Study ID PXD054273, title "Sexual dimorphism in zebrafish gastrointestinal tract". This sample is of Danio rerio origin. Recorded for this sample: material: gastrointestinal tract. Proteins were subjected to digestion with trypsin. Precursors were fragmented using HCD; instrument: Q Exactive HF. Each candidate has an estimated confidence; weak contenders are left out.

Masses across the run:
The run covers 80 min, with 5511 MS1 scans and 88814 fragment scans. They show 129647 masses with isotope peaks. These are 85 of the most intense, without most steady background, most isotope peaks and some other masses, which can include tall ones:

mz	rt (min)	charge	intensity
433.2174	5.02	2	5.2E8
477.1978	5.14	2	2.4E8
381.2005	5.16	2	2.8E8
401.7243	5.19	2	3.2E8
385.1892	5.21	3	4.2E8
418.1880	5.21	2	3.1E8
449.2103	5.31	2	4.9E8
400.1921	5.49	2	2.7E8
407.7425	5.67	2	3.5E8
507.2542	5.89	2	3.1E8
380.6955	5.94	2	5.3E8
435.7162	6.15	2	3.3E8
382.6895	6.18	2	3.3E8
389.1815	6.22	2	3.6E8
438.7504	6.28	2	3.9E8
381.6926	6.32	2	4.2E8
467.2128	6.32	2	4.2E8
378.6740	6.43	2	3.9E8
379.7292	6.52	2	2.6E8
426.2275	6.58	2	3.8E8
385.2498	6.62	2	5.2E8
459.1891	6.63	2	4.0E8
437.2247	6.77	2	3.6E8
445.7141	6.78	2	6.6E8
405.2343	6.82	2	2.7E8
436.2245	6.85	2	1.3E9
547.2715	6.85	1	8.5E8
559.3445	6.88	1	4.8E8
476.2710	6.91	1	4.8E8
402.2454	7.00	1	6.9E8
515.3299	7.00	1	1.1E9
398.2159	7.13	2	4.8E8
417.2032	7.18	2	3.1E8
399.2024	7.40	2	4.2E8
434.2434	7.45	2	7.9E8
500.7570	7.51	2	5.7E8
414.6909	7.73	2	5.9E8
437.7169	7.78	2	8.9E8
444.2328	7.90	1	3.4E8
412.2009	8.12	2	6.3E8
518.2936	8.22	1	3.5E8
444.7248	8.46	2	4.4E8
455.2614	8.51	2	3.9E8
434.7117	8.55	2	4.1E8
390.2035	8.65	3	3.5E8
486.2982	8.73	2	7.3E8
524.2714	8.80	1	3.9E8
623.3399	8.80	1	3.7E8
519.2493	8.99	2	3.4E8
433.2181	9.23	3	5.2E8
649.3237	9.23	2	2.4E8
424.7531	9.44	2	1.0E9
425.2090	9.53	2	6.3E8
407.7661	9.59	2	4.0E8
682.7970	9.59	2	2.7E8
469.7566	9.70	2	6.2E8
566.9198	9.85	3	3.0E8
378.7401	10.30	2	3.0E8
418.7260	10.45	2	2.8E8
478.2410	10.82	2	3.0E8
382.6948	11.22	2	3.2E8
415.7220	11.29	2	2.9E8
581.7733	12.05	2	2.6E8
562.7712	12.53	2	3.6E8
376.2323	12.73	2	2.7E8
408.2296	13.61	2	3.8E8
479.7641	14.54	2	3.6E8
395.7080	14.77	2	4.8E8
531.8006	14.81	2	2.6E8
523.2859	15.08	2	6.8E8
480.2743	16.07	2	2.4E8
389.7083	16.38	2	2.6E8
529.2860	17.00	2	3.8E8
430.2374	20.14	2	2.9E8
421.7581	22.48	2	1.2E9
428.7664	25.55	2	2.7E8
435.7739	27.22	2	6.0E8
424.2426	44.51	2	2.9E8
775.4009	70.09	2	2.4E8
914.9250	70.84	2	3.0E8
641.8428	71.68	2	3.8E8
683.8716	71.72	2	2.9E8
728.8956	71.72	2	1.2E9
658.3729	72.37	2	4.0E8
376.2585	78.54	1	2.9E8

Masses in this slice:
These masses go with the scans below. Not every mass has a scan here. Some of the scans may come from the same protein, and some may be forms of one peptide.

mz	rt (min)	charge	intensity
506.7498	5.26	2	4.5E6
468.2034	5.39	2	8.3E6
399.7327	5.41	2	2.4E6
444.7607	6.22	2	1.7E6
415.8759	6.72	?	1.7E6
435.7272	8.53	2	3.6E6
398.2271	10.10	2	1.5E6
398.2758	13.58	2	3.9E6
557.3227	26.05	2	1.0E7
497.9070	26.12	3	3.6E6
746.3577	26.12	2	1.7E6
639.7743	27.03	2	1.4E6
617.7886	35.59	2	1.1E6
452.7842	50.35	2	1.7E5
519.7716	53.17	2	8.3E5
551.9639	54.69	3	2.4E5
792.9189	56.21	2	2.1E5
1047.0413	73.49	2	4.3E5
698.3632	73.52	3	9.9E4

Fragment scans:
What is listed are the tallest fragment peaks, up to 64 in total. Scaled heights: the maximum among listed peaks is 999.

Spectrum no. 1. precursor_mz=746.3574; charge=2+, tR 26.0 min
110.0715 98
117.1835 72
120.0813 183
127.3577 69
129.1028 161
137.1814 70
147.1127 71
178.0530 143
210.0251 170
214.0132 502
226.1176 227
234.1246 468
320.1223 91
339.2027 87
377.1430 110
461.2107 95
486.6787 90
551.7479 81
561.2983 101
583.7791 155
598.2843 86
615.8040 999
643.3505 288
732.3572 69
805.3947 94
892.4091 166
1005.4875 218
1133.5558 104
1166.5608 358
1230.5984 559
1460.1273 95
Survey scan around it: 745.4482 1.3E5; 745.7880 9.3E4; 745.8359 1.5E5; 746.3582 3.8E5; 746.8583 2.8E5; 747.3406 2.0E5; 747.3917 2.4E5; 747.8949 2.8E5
Rank 1: NFPQLSEDEREK
Certainty: very strong, 99%
Competing matches: n/a
Fragment assignments: {"immonium F": 120.0813, "y1-H2O": 129.1028, "y1": 147.1127, "internal PQ": 226.1176, "a2": 234.1246, "internal PQL": 339.2027, "y4": 561.2983, "y10++": 615.8040, "y7": 892.4091, "y8": 1005.4875, "y9": 1133.5558, "y10": 1230.5984}

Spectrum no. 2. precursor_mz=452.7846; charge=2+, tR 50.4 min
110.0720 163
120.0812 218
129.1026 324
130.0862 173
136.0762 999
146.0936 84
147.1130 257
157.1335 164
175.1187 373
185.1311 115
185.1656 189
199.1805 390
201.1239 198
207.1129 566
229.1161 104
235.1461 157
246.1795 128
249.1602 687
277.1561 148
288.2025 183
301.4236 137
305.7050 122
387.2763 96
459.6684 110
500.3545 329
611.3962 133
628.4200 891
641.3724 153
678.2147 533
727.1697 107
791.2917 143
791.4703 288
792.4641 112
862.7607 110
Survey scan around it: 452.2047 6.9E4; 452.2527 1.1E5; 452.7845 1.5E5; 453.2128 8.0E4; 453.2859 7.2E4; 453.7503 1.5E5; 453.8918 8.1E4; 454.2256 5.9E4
Rank 1: LYQLVIR
Certainty: moderate, 75%
Competing matches: IYQLVLR (very weak, 20%)
The I/L forms fit the peaks equally well.
Fragment assignments under the best match: {"immonium Y": 136.0762, "y1": 175.1187, "a2": 249.1602, "b2": 277.1561, "y2": 288.2025, "y3": 387.2763, "y4": 500.3545, "y5-NH3": 611.3962, "y5": 628.4200, "y6": 791.4703}

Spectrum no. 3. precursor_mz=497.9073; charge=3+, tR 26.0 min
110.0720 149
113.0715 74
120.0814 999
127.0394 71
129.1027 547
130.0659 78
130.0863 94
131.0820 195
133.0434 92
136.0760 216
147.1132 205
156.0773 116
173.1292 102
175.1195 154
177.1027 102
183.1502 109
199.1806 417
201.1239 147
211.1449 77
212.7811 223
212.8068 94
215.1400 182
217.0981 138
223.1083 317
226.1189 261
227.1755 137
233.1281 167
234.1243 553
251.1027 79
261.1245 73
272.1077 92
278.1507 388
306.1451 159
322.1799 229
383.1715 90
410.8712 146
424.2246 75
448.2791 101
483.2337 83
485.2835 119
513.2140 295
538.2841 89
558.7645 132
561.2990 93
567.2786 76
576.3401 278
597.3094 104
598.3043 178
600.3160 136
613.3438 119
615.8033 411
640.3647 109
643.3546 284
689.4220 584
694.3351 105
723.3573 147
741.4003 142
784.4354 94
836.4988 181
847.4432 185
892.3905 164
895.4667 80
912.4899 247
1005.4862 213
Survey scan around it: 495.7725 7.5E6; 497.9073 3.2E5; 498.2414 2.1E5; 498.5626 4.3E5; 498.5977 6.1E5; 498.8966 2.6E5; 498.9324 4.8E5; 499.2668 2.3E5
Same neutral mass as scan 1, at another charge and at about the same time. Recurring here: scan 1's y1, y4, y8 and y10++.
Rank 1: NFPQLSEDEREK
Certainty: very strong, 99%
Competing matches: n/a
Fragment assignments: {"immonium F": 120.0814, "y1-H2O": 129.1027, "y2-NH3++": 130.0659, "y1-NH3": 130.0863, "y1": 147.1132, "a2": 234.1243, "y10+++": 410.8712, "y9-NH3++": 558.7645, "y4": 561.2990, "y9++": 567.2786, "b5": 600.3160, "y10++": 615.8033, "y8": 1005.4862}

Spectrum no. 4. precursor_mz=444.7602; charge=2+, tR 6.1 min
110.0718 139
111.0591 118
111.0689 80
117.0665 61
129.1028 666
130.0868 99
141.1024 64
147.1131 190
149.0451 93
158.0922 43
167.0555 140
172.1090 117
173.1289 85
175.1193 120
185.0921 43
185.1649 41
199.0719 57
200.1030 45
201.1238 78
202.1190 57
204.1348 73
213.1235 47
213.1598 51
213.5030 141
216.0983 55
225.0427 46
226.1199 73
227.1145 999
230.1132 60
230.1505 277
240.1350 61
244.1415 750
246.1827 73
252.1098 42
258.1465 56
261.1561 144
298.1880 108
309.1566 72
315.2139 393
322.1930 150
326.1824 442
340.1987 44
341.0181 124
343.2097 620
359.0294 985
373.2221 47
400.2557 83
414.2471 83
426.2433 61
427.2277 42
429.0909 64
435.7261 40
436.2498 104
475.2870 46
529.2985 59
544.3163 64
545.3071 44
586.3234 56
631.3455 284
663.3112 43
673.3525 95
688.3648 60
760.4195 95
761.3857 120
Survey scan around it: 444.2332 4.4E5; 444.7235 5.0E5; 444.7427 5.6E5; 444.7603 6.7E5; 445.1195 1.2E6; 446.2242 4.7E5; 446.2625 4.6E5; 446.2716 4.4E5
Rank 1: KTAEVNVK
Certainty: moderate, 80%
Competing matches: n/a
Fragment assignments: {"y1-H2O": 129.1028, "y1-NH3": 130.0868, "y1": 147.1131, "b2-NH3": 213.1235, "b2": 230.1505, "y2": 246.1827, "parent-NH3++": 436.2498, "b5": 529.2985, "y7": 760.4195}

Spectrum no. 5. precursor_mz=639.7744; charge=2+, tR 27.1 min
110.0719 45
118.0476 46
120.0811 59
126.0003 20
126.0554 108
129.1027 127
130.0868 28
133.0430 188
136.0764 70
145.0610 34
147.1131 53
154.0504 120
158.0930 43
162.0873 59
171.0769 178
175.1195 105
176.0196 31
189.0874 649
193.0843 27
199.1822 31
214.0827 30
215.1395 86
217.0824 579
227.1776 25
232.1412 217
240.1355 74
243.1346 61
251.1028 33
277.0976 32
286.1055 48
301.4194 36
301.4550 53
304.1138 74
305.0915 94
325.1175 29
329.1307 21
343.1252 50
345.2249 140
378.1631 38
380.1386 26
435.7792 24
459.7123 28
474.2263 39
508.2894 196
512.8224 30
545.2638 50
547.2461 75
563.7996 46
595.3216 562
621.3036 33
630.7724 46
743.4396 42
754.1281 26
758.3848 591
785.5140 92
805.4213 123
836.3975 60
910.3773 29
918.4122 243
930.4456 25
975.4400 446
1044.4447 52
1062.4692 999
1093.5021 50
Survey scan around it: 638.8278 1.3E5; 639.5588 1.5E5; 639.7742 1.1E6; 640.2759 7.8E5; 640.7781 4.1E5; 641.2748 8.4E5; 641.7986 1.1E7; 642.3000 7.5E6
Rank 1: SESGC(+57.02)YSYLGR
Certainty: very strong, 99%
Competing matches: n/a
Fragment assignments: {"immonium C(cam)": 133.0430, "immonium Y": 136.0764, "internal SG": 145.0610, "y1-NH3": 158.0930, "y1": 175.1195, "a2": 189.0874, "b2": 217.0824, "y2": 232.1412, "internal YS": 251.1028, "b3-H2O": 286.1055, "b3": 304.1138, "internal SGC(+57.02)": 305.0915, "b4-H2O": 343.1252, "y3": 345.2249, "y7++": 459.7123, "y4": 508.2894, "y5": 595.3216, "parent-H2O++": 630.7724, "y6": 758.3848, "y7": 918.4122, "y8": 975.4400, "y9": 1062.4692}

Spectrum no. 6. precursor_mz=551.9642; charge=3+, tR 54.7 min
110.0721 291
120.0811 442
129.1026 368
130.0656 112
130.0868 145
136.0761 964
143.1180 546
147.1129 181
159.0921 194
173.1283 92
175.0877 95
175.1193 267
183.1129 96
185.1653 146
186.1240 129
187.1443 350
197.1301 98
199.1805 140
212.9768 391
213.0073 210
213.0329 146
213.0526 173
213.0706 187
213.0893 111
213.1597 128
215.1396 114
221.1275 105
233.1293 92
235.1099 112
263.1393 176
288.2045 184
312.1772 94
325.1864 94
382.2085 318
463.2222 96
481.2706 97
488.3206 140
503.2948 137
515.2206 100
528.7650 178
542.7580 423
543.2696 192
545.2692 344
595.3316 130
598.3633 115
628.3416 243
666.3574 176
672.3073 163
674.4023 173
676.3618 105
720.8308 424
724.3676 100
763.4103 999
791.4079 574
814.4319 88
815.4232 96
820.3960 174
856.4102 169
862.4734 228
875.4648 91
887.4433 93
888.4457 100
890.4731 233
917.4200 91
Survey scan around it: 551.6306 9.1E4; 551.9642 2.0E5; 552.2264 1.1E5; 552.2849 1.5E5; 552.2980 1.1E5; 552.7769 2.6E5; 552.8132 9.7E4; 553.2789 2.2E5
Rank 1: SRDGLVYVPYQISR isolated at M+1
Certainty: strong, 90%
Competing matches: n/a
Fragment assignments: {"immonium Y": 136.0761, "y1": 175.1193, "y6++": 382.2085, "y4": 503.2948, "b6": 628.3416, "y5": 666.3574, "y6": 763.4103, "b7": 791.4079, "y7": 862.4734, "b8": 890.4731}

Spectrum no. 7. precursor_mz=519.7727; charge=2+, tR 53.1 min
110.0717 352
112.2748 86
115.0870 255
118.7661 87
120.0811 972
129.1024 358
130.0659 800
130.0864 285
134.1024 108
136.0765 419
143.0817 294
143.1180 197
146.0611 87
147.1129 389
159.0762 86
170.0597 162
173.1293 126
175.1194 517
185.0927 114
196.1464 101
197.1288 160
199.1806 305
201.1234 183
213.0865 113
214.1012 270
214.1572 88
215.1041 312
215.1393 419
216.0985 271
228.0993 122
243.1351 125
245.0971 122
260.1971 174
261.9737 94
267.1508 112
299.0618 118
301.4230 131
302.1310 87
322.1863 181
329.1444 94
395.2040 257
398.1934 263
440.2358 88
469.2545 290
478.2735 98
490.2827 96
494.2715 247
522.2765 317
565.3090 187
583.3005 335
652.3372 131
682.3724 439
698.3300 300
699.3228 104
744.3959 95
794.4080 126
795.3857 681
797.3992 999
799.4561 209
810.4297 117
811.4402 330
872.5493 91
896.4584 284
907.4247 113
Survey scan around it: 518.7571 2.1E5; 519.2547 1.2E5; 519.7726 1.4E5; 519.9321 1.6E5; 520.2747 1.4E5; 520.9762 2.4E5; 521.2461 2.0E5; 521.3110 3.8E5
Rank 1: AAVDNVFFR
Certainty: very strong, 98%
Competing matches: n/a
Fragment assignments: {"a2": 115.0870, "immonium F": 120.0811, "b2": 143.0817, "y1": 175.1194, "a3": 214.1572, "y2": 322.1863, "internal VDN": 329.1444, "y3": 469.2545, "y5": 682.3724, "y6": 797.3992, "y7": 896.4584}

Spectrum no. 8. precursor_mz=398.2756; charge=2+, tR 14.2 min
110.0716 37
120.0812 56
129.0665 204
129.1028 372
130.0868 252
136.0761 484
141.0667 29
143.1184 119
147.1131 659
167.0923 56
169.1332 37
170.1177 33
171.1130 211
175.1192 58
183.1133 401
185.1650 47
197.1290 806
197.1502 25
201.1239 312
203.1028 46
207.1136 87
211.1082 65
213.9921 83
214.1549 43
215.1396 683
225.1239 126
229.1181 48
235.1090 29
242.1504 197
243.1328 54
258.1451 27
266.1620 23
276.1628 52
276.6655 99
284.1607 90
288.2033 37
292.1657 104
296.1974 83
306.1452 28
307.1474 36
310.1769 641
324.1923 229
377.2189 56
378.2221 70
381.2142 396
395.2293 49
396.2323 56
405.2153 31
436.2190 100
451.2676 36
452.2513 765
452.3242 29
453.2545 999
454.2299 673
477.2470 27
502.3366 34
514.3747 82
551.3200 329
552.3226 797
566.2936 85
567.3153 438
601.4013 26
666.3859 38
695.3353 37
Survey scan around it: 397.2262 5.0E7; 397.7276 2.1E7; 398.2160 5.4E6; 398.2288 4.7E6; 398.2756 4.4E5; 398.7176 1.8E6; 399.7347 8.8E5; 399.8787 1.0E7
Rank 1: unknown

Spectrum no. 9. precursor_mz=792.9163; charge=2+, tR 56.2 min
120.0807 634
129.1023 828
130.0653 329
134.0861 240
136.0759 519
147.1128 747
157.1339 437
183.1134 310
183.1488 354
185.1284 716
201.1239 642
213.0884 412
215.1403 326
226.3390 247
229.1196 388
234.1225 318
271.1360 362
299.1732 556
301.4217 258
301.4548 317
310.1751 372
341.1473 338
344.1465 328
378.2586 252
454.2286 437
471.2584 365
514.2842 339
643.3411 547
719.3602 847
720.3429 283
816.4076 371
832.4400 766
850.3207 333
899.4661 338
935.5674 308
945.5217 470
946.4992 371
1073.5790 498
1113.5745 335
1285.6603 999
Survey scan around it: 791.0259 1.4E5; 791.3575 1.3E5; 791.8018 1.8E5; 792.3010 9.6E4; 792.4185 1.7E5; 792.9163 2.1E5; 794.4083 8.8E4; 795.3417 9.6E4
Rank 1: IANPDQLITQDVEK isolated at M+1
Certainty: very strong, 99%
Competing matches: n/a
Fragment assignments: {"y1-H2O": 129.1023, "y1": 147.1128, "a2": 157.1339, "b2": 185.1284, "b3": 299.1732, "internal PDQ": 341.1473, "internal DVE": 344.1465, "internal PDQL": 454.2286, "y11++": 643.3411, "y6": 719.3602, "y7": 832.4400, "y8": 945.5217, "y9": 1073.5790, "y11": 1285.6603}

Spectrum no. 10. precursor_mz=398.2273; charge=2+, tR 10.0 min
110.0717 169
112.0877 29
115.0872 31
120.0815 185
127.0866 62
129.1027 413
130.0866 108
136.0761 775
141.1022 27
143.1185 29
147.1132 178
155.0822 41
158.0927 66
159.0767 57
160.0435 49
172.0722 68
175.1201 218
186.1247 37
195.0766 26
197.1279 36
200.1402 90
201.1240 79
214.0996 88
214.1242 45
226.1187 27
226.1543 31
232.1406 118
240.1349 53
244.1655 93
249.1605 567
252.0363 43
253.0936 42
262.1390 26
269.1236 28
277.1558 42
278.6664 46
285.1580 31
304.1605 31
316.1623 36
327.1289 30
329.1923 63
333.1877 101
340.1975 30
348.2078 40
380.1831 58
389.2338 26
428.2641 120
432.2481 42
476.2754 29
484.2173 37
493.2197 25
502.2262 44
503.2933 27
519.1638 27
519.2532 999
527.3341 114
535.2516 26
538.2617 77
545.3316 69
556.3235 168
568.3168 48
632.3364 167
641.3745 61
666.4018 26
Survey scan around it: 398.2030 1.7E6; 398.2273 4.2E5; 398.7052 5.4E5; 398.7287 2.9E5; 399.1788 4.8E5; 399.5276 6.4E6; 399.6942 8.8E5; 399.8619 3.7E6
Rank 1: AAPQVPGR
Certainty: weak, 50%
Competing matches: n/a
Fragment assignments: {"immonium R-NH3": 112.0877, "a2": 115.0872, "y1-NH3": 158.0927, "y1": 175.1201, "y2": 232.1406, "b3": 240.1349, "y5++": 278.6664, "y3": 329.1923, "y4": 428.2641, "y5": 556.3235}

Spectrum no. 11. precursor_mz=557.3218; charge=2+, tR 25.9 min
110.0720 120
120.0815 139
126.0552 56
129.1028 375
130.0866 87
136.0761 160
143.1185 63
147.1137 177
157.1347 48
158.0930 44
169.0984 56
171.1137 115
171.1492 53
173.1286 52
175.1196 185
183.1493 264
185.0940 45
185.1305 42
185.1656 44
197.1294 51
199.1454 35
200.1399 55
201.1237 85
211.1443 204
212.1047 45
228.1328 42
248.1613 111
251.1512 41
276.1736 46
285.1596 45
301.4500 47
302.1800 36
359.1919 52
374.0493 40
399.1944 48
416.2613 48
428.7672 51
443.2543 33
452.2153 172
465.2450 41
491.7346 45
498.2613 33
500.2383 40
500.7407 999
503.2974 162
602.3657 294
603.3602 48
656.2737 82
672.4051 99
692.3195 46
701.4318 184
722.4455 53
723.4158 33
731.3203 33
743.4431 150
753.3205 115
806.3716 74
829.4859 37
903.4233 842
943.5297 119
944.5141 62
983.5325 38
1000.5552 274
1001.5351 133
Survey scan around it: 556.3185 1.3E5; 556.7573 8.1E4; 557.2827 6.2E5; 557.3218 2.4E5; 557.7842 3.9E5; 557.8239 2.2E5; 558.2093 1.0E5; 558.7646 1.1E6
Rank 1: IGGGQVVSLQR
Certainty: very strong, 99%
Competing matches: n/a
Fragment assignments: {"a2": 143.1185, "y1-NH3": 158.0930, "b2": 171.1137, "y1": 175.1196, "a3": 200.1399, "b3": 228.1328, "b4": 285.1596, "y3": 416.2613, "y4": 503.2974, "y5": 602.3657, "y6": 701.4318, "y7": 829.4859, "y9": 943.5297, "y10-NH3": 983.5325, "y10": 1000.5552}

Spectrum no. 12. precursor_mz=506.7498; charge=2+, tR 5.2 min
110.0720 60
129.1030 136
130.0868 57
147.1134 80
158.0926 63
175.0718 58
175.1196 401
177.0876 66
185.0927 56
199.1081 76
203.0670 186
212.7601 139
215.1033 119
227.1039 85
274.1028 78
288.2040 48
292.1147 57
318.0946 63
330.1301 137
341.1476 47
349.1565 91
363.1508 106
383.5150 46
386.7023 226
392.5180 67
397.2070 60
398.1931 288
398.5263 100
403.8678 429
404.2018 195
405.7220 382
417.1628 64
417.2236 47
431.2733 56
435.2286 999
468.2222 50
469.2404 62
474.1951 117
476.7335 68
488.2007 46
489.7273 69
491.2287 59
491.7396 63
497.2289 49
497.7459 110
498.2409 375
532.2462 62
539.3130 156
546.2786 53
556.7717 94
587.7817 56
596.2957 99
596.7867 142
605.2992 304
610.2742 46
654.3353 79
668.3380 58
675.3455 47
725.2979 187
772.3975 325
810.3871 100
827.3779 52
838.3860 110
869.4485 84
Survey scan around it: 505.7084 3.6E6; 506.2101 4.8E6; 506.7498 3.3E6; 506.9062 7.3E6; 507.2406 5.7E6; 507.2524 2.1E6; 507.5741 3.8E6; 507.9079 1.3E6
Rank 1: SDRDNHIR
Certainty: very strong, 99%
Competing matches: n/a
Fragment assignments: {"immonium H": 110.0720, "y1-NH3": 158.0926, "a2": 175.0718, "y1": 175.1196, "b2": 203.0670, "y2": 288.2040, "b6++": 363.1508, "y6-NH3++": 397.2070, "y6++": 405.7220, "b4": 474.1951, "parent-H2O++": 497.7459, "parent-NH3++": 498.2409, "y4": 539.3130, "y5": 654.3353, "b6": 725.2979, "a7": 810.3871, "b7": 838.3860}

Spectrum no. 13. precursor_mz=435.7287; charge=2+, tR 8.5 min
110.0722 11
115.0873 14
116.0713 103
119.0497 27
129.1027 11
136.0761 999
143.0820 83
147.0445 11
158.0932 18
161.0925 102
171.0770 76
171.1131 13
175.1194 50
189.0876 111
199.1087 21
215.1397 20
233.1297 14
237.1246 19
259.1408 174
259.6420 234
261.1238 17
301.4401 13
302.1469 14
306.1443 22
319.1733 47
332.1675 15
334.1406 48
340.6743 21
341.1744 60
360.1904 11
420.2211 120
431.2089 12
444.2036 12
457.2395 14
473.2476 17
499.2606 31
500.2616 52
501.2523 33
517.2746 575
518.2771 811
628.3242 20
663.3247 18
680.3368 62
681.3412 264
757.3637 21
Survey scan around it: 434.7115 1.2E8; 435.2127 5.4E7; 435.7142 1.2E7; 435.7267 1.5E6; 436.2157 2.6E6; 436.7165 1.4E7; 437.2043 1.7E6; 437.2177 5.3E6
Rank 1: IEALHC(+57.02)K
Certainty: moderate, 70%
Competing matches: KSSFTSGR isolated at M+1 (very weak, 10%)
More than one sequence is compatible with the scan.
Fragment assignments under the best match: {"immonium H": 110.0722, "y1-H2O": 129.1027, "a2": 215.1397, "y3": 444.2036, "y5": 628.3242, "y6": 757.3637}

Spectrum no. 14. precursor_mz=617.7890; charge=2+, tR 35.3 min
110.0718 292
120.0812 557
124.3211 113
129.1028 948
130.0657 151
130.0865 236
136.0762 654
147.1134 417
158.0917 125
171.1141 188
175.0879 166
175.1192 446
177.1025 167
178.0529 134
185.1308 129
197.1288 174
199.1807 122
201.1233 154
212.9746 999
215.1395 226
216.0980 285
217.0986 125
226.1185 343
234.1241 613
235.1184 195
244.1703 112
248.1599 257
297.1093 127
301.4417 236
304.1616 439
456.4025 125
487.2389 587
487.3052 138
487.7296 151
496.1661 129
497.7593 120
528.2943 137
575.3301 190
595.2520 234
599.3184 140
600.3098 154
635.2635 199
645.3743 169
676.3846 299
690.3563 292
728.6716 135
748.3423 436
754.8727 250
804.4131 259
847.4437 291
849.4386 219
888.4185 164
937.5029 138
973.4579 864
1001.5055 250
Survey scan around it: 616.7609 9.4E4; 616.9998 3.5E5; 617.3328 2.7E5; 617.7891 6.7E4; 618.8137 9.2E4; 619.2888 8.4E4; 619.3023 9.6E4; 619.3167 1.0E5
Compared with scan 3, the neutral mass is about 257.14 Da lighter. The peaks in common include that scan's b5. Shifted by that mass: scan 3's y4 to 304.1616 (y2 here), y8 to 748.3423 (y6 here).
Rank 1: NFPQLSEDER
Certainty: very strong, 99%
Competing matches: n/a
Fragment assignments: {"immonium F": 120.0812, "y1-NH3": 158.0917, "y1": 175.1192, "a2": 234.1241, "y2": 304.1616, "b5": 600.3098, "y5": 635.2635, "y6": 748.3423, "y8": 973.4579}

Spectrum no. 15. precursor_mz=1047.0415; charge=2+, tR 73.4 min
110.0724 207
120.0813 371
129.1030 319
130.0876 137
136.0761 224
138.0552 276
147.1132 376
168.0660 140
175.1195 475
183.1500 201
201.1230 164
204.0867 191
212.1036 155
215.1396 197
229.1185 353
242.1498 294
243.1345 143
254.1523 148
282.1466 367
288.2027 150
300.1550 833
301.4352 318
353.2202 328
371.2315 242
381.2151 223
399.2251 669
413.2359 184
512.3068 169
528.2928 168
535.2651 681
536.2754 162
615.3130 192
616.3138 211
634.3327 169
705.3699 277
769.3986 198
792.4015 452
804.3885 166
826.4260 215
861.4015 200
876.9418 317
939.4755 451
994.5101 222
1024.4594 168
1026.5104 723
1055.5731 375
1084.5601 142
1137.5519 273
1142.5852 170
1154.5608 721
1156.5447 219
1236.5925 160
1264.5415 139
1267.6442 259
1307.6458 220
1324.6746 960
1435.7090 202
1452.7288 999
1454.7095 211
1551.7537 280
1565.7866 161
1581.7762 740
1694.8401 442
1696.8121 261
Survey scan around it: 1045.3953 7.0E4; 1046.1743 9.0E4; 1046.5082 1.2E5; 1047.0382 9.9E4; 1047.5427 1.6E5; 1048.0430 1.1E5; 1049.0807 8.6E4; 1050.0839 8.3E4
Rank 1: EVAVIEQGLQSFSAVSC(+57.02)IR
Certainty: very strong, 99%
Competing matches: n/a
Fragment assignments: {"immonium F": 120.0813, "y1": 175.1195, "a2": 201.1230, "internal IE-CO": 215.1396, "b2": 229.1185, "internal LQ": 242.1498, "internal IE": 243.1345, "b3-H2O": 282.1466, "y2": 288.2027, "b3": 300.1550, "a4": 371.2315, "b4-H2O": 381.2151, "b4": 399.2251, "internal AVIE": 413.2359, "b5": 512.3068, "y4": 535.2651, "y5-H2O": 616.3138, "y5": 634.3327, "y6": 705.3699, "b7": 769.3986, "y7": 792.4015, "b8": 826.4260, "y8": 939.4755, "y9": 1026.5104, "y10-NH3": 1137.5519, "y10": 1154.5608, "y11": 1267.6442, "y12-NH3": 1307.6458, "y12": 1324.6746, "y13-NH3": 1435.7090, "y13": 1452.7288, "y14": 1581.7762, "y15": 1694.8401}

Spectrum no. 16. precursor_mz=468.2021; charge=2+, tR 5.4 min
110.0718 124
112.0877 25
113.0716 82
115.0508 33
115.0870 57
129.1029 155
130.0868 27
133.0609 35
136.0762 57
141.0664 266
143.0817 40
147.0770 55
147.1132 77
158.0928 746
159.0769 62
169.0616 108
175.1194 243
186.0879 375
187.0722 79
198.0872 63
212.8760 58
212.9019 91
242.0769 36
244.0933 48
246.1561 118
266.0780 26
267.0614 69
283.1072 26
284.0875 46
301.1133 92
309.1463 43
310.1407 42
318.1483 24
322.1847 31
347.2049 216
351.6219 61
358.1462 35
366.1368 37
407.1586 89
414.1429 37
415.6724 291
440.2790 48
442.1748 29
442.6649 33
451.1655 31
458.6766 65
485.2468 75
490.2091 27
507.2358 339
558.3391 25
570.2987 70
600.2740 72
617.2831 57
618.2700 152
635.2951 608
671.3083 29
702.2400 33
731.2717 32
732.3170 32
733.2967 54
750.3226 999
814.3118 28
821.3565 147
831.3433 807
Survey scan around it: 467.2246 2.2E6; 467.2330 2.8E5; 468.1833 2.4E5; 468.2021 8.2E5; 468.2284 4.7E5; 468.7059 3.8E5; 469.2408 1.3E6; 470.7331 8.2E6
Rank 1: NADQC(+57.02)TAR
Certainty: very strong, 99%
Competing matches: n/a
Fragment assignments: {"immonium R-NH3": 112.0877, "a2": 158.0928, "internal AD-CO": 159.0769, "b2-NH3": 169.0616, "y1": 175.1194, "b2": 186.0879, "internal AD": 187.0722, "internal DQ": 244.0933, "y2": 246.1561, "b3-H2O": 283.1072, "b3-NH3": 284.0875, "b3": 301.1133, "y5-H2O++": 309.1463, "y5++": 318.1483, "y3": 347.2049, "y4-NH3": 490.2091, "y4": 507.2358, "y5-H2O": 617.2831, "y5-NH3": 618.2700, "y5": 635.2951, "y6-H2O": 732.3170, "y6-NH3": 733.2967, "y6": 750.3226, "y7": 821.3565}

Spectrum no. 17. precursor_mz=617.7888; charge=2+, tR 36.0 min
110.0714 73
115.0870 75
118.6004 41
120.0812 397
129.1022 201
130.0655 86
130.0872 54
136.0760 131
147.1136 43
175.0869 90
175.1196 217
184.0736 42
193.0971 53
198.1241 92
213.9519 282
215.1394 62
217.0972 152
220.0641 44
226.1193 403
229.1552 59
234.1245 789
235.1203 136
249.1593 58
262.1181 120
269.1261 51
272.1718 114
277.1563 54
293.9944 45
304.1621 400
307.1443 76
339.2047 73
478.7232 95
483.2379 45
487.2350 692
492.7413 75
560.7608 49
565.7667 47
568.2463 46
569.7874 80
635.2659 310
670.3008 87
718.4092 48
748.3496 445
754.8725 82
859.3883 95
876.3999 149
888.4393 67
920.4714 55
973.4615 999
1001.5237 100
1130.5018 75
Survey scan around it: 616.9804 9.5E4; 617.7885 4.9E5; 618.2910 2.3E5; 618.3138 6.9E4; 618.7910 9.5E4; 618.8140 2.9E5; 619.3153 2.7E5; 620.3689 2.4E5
The same precursor as scan 14. Shared peaks include scan 14's y1, y2, y5, y6 and y8.
Rank 1: NFPQLSEDER
Certainty: very strong, 99%
Competing matches: n/a
Fragment assignments: {"immonium F": 120.0812, "y1": 175.1196, "internal PQ-CO": 198.1241, "internal PQ": 226.1193, "a2": 234.1245, "b2": 262.1181, "y2": 304.1621, "internal PQL": 339.2047, "y8-NH3++": 478.7232, "b4": 487.2350, "y5": 635.2659, "y6": 748.3496, "y7-NH3": 859.3883, "y8": 973.4615}

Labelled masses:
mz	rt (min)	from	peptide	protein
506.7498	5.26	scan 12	SDRDNHIR	npsn
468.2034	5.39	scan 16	NADQC(+57.02)TAR	npsn
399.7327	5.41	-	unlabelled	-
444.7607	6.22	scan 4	KTAEVNVK (uncertain)	ttn.1, if the peptide is right
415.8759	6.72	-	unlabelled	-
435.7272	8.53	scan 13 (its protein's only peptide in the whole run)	IEALHC(+57.02)K (uncertain)	sart3, if the peptide is right (rests on one peptide)
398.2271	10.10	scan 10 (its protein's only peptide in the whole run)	AAPQVPGR (uncertain)	n4bp3, if the peptide is right (rests on one peptide)
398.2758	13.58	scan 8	unlabelled	-
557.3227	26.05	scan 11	IGGGQVVSLQR	npsn
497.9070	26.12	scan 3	NFPQLSEDEREK	tmem41b
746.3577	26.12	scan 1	NFPQLSEDEREK	tmem41b
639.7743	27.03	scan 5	SESGC(+57.02)YSYLGR	npsn
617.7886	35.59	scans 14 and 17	NFPQLSEDER	tmem41b
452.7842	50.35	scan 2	LYQLVIR (I or L uncertain)	ttn.1
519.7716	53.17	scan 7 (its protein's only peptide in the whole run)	AAVDNVFFR	abcd3b (rests on one peptide)
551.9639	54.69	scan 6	SRDGLVYVPYQISR isolated at M+1	npsn
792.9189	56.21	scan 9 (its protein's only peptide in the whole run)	IANPDQLITQDVEK isolated at M+1	abcd3b (rests on one peptide)
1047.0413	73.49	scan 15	EVAVIEQGLQSFSAVSC(+57.02)IR	npsn
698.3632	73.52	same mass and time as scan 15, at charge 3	EVAVIEQGLQSFSAVSC(+57.02)IR	npsn

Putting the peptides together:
- Scans 1, 3, 14 and 17: 2 peptides of Transmembrane protein 41B (tmem41b, A1A5V7). These scans cover residues 65-76 of its 282 residues.
- Scans 5, 6, 11, 12, 15 and 16: 6 peptides of Metalloendopeptidase (npsn, F1REP3). These scans cover residues 77-84, 91-104, 110-128, 143-164 and 190-197 of its 280 residues.
- Scans 7 and 9: 2 peptides of ATP-binding cassette sub-family D member 3b (abcd3b, B0UY91). These scans cover residues 58-66 and 183-196 of its 659 residues.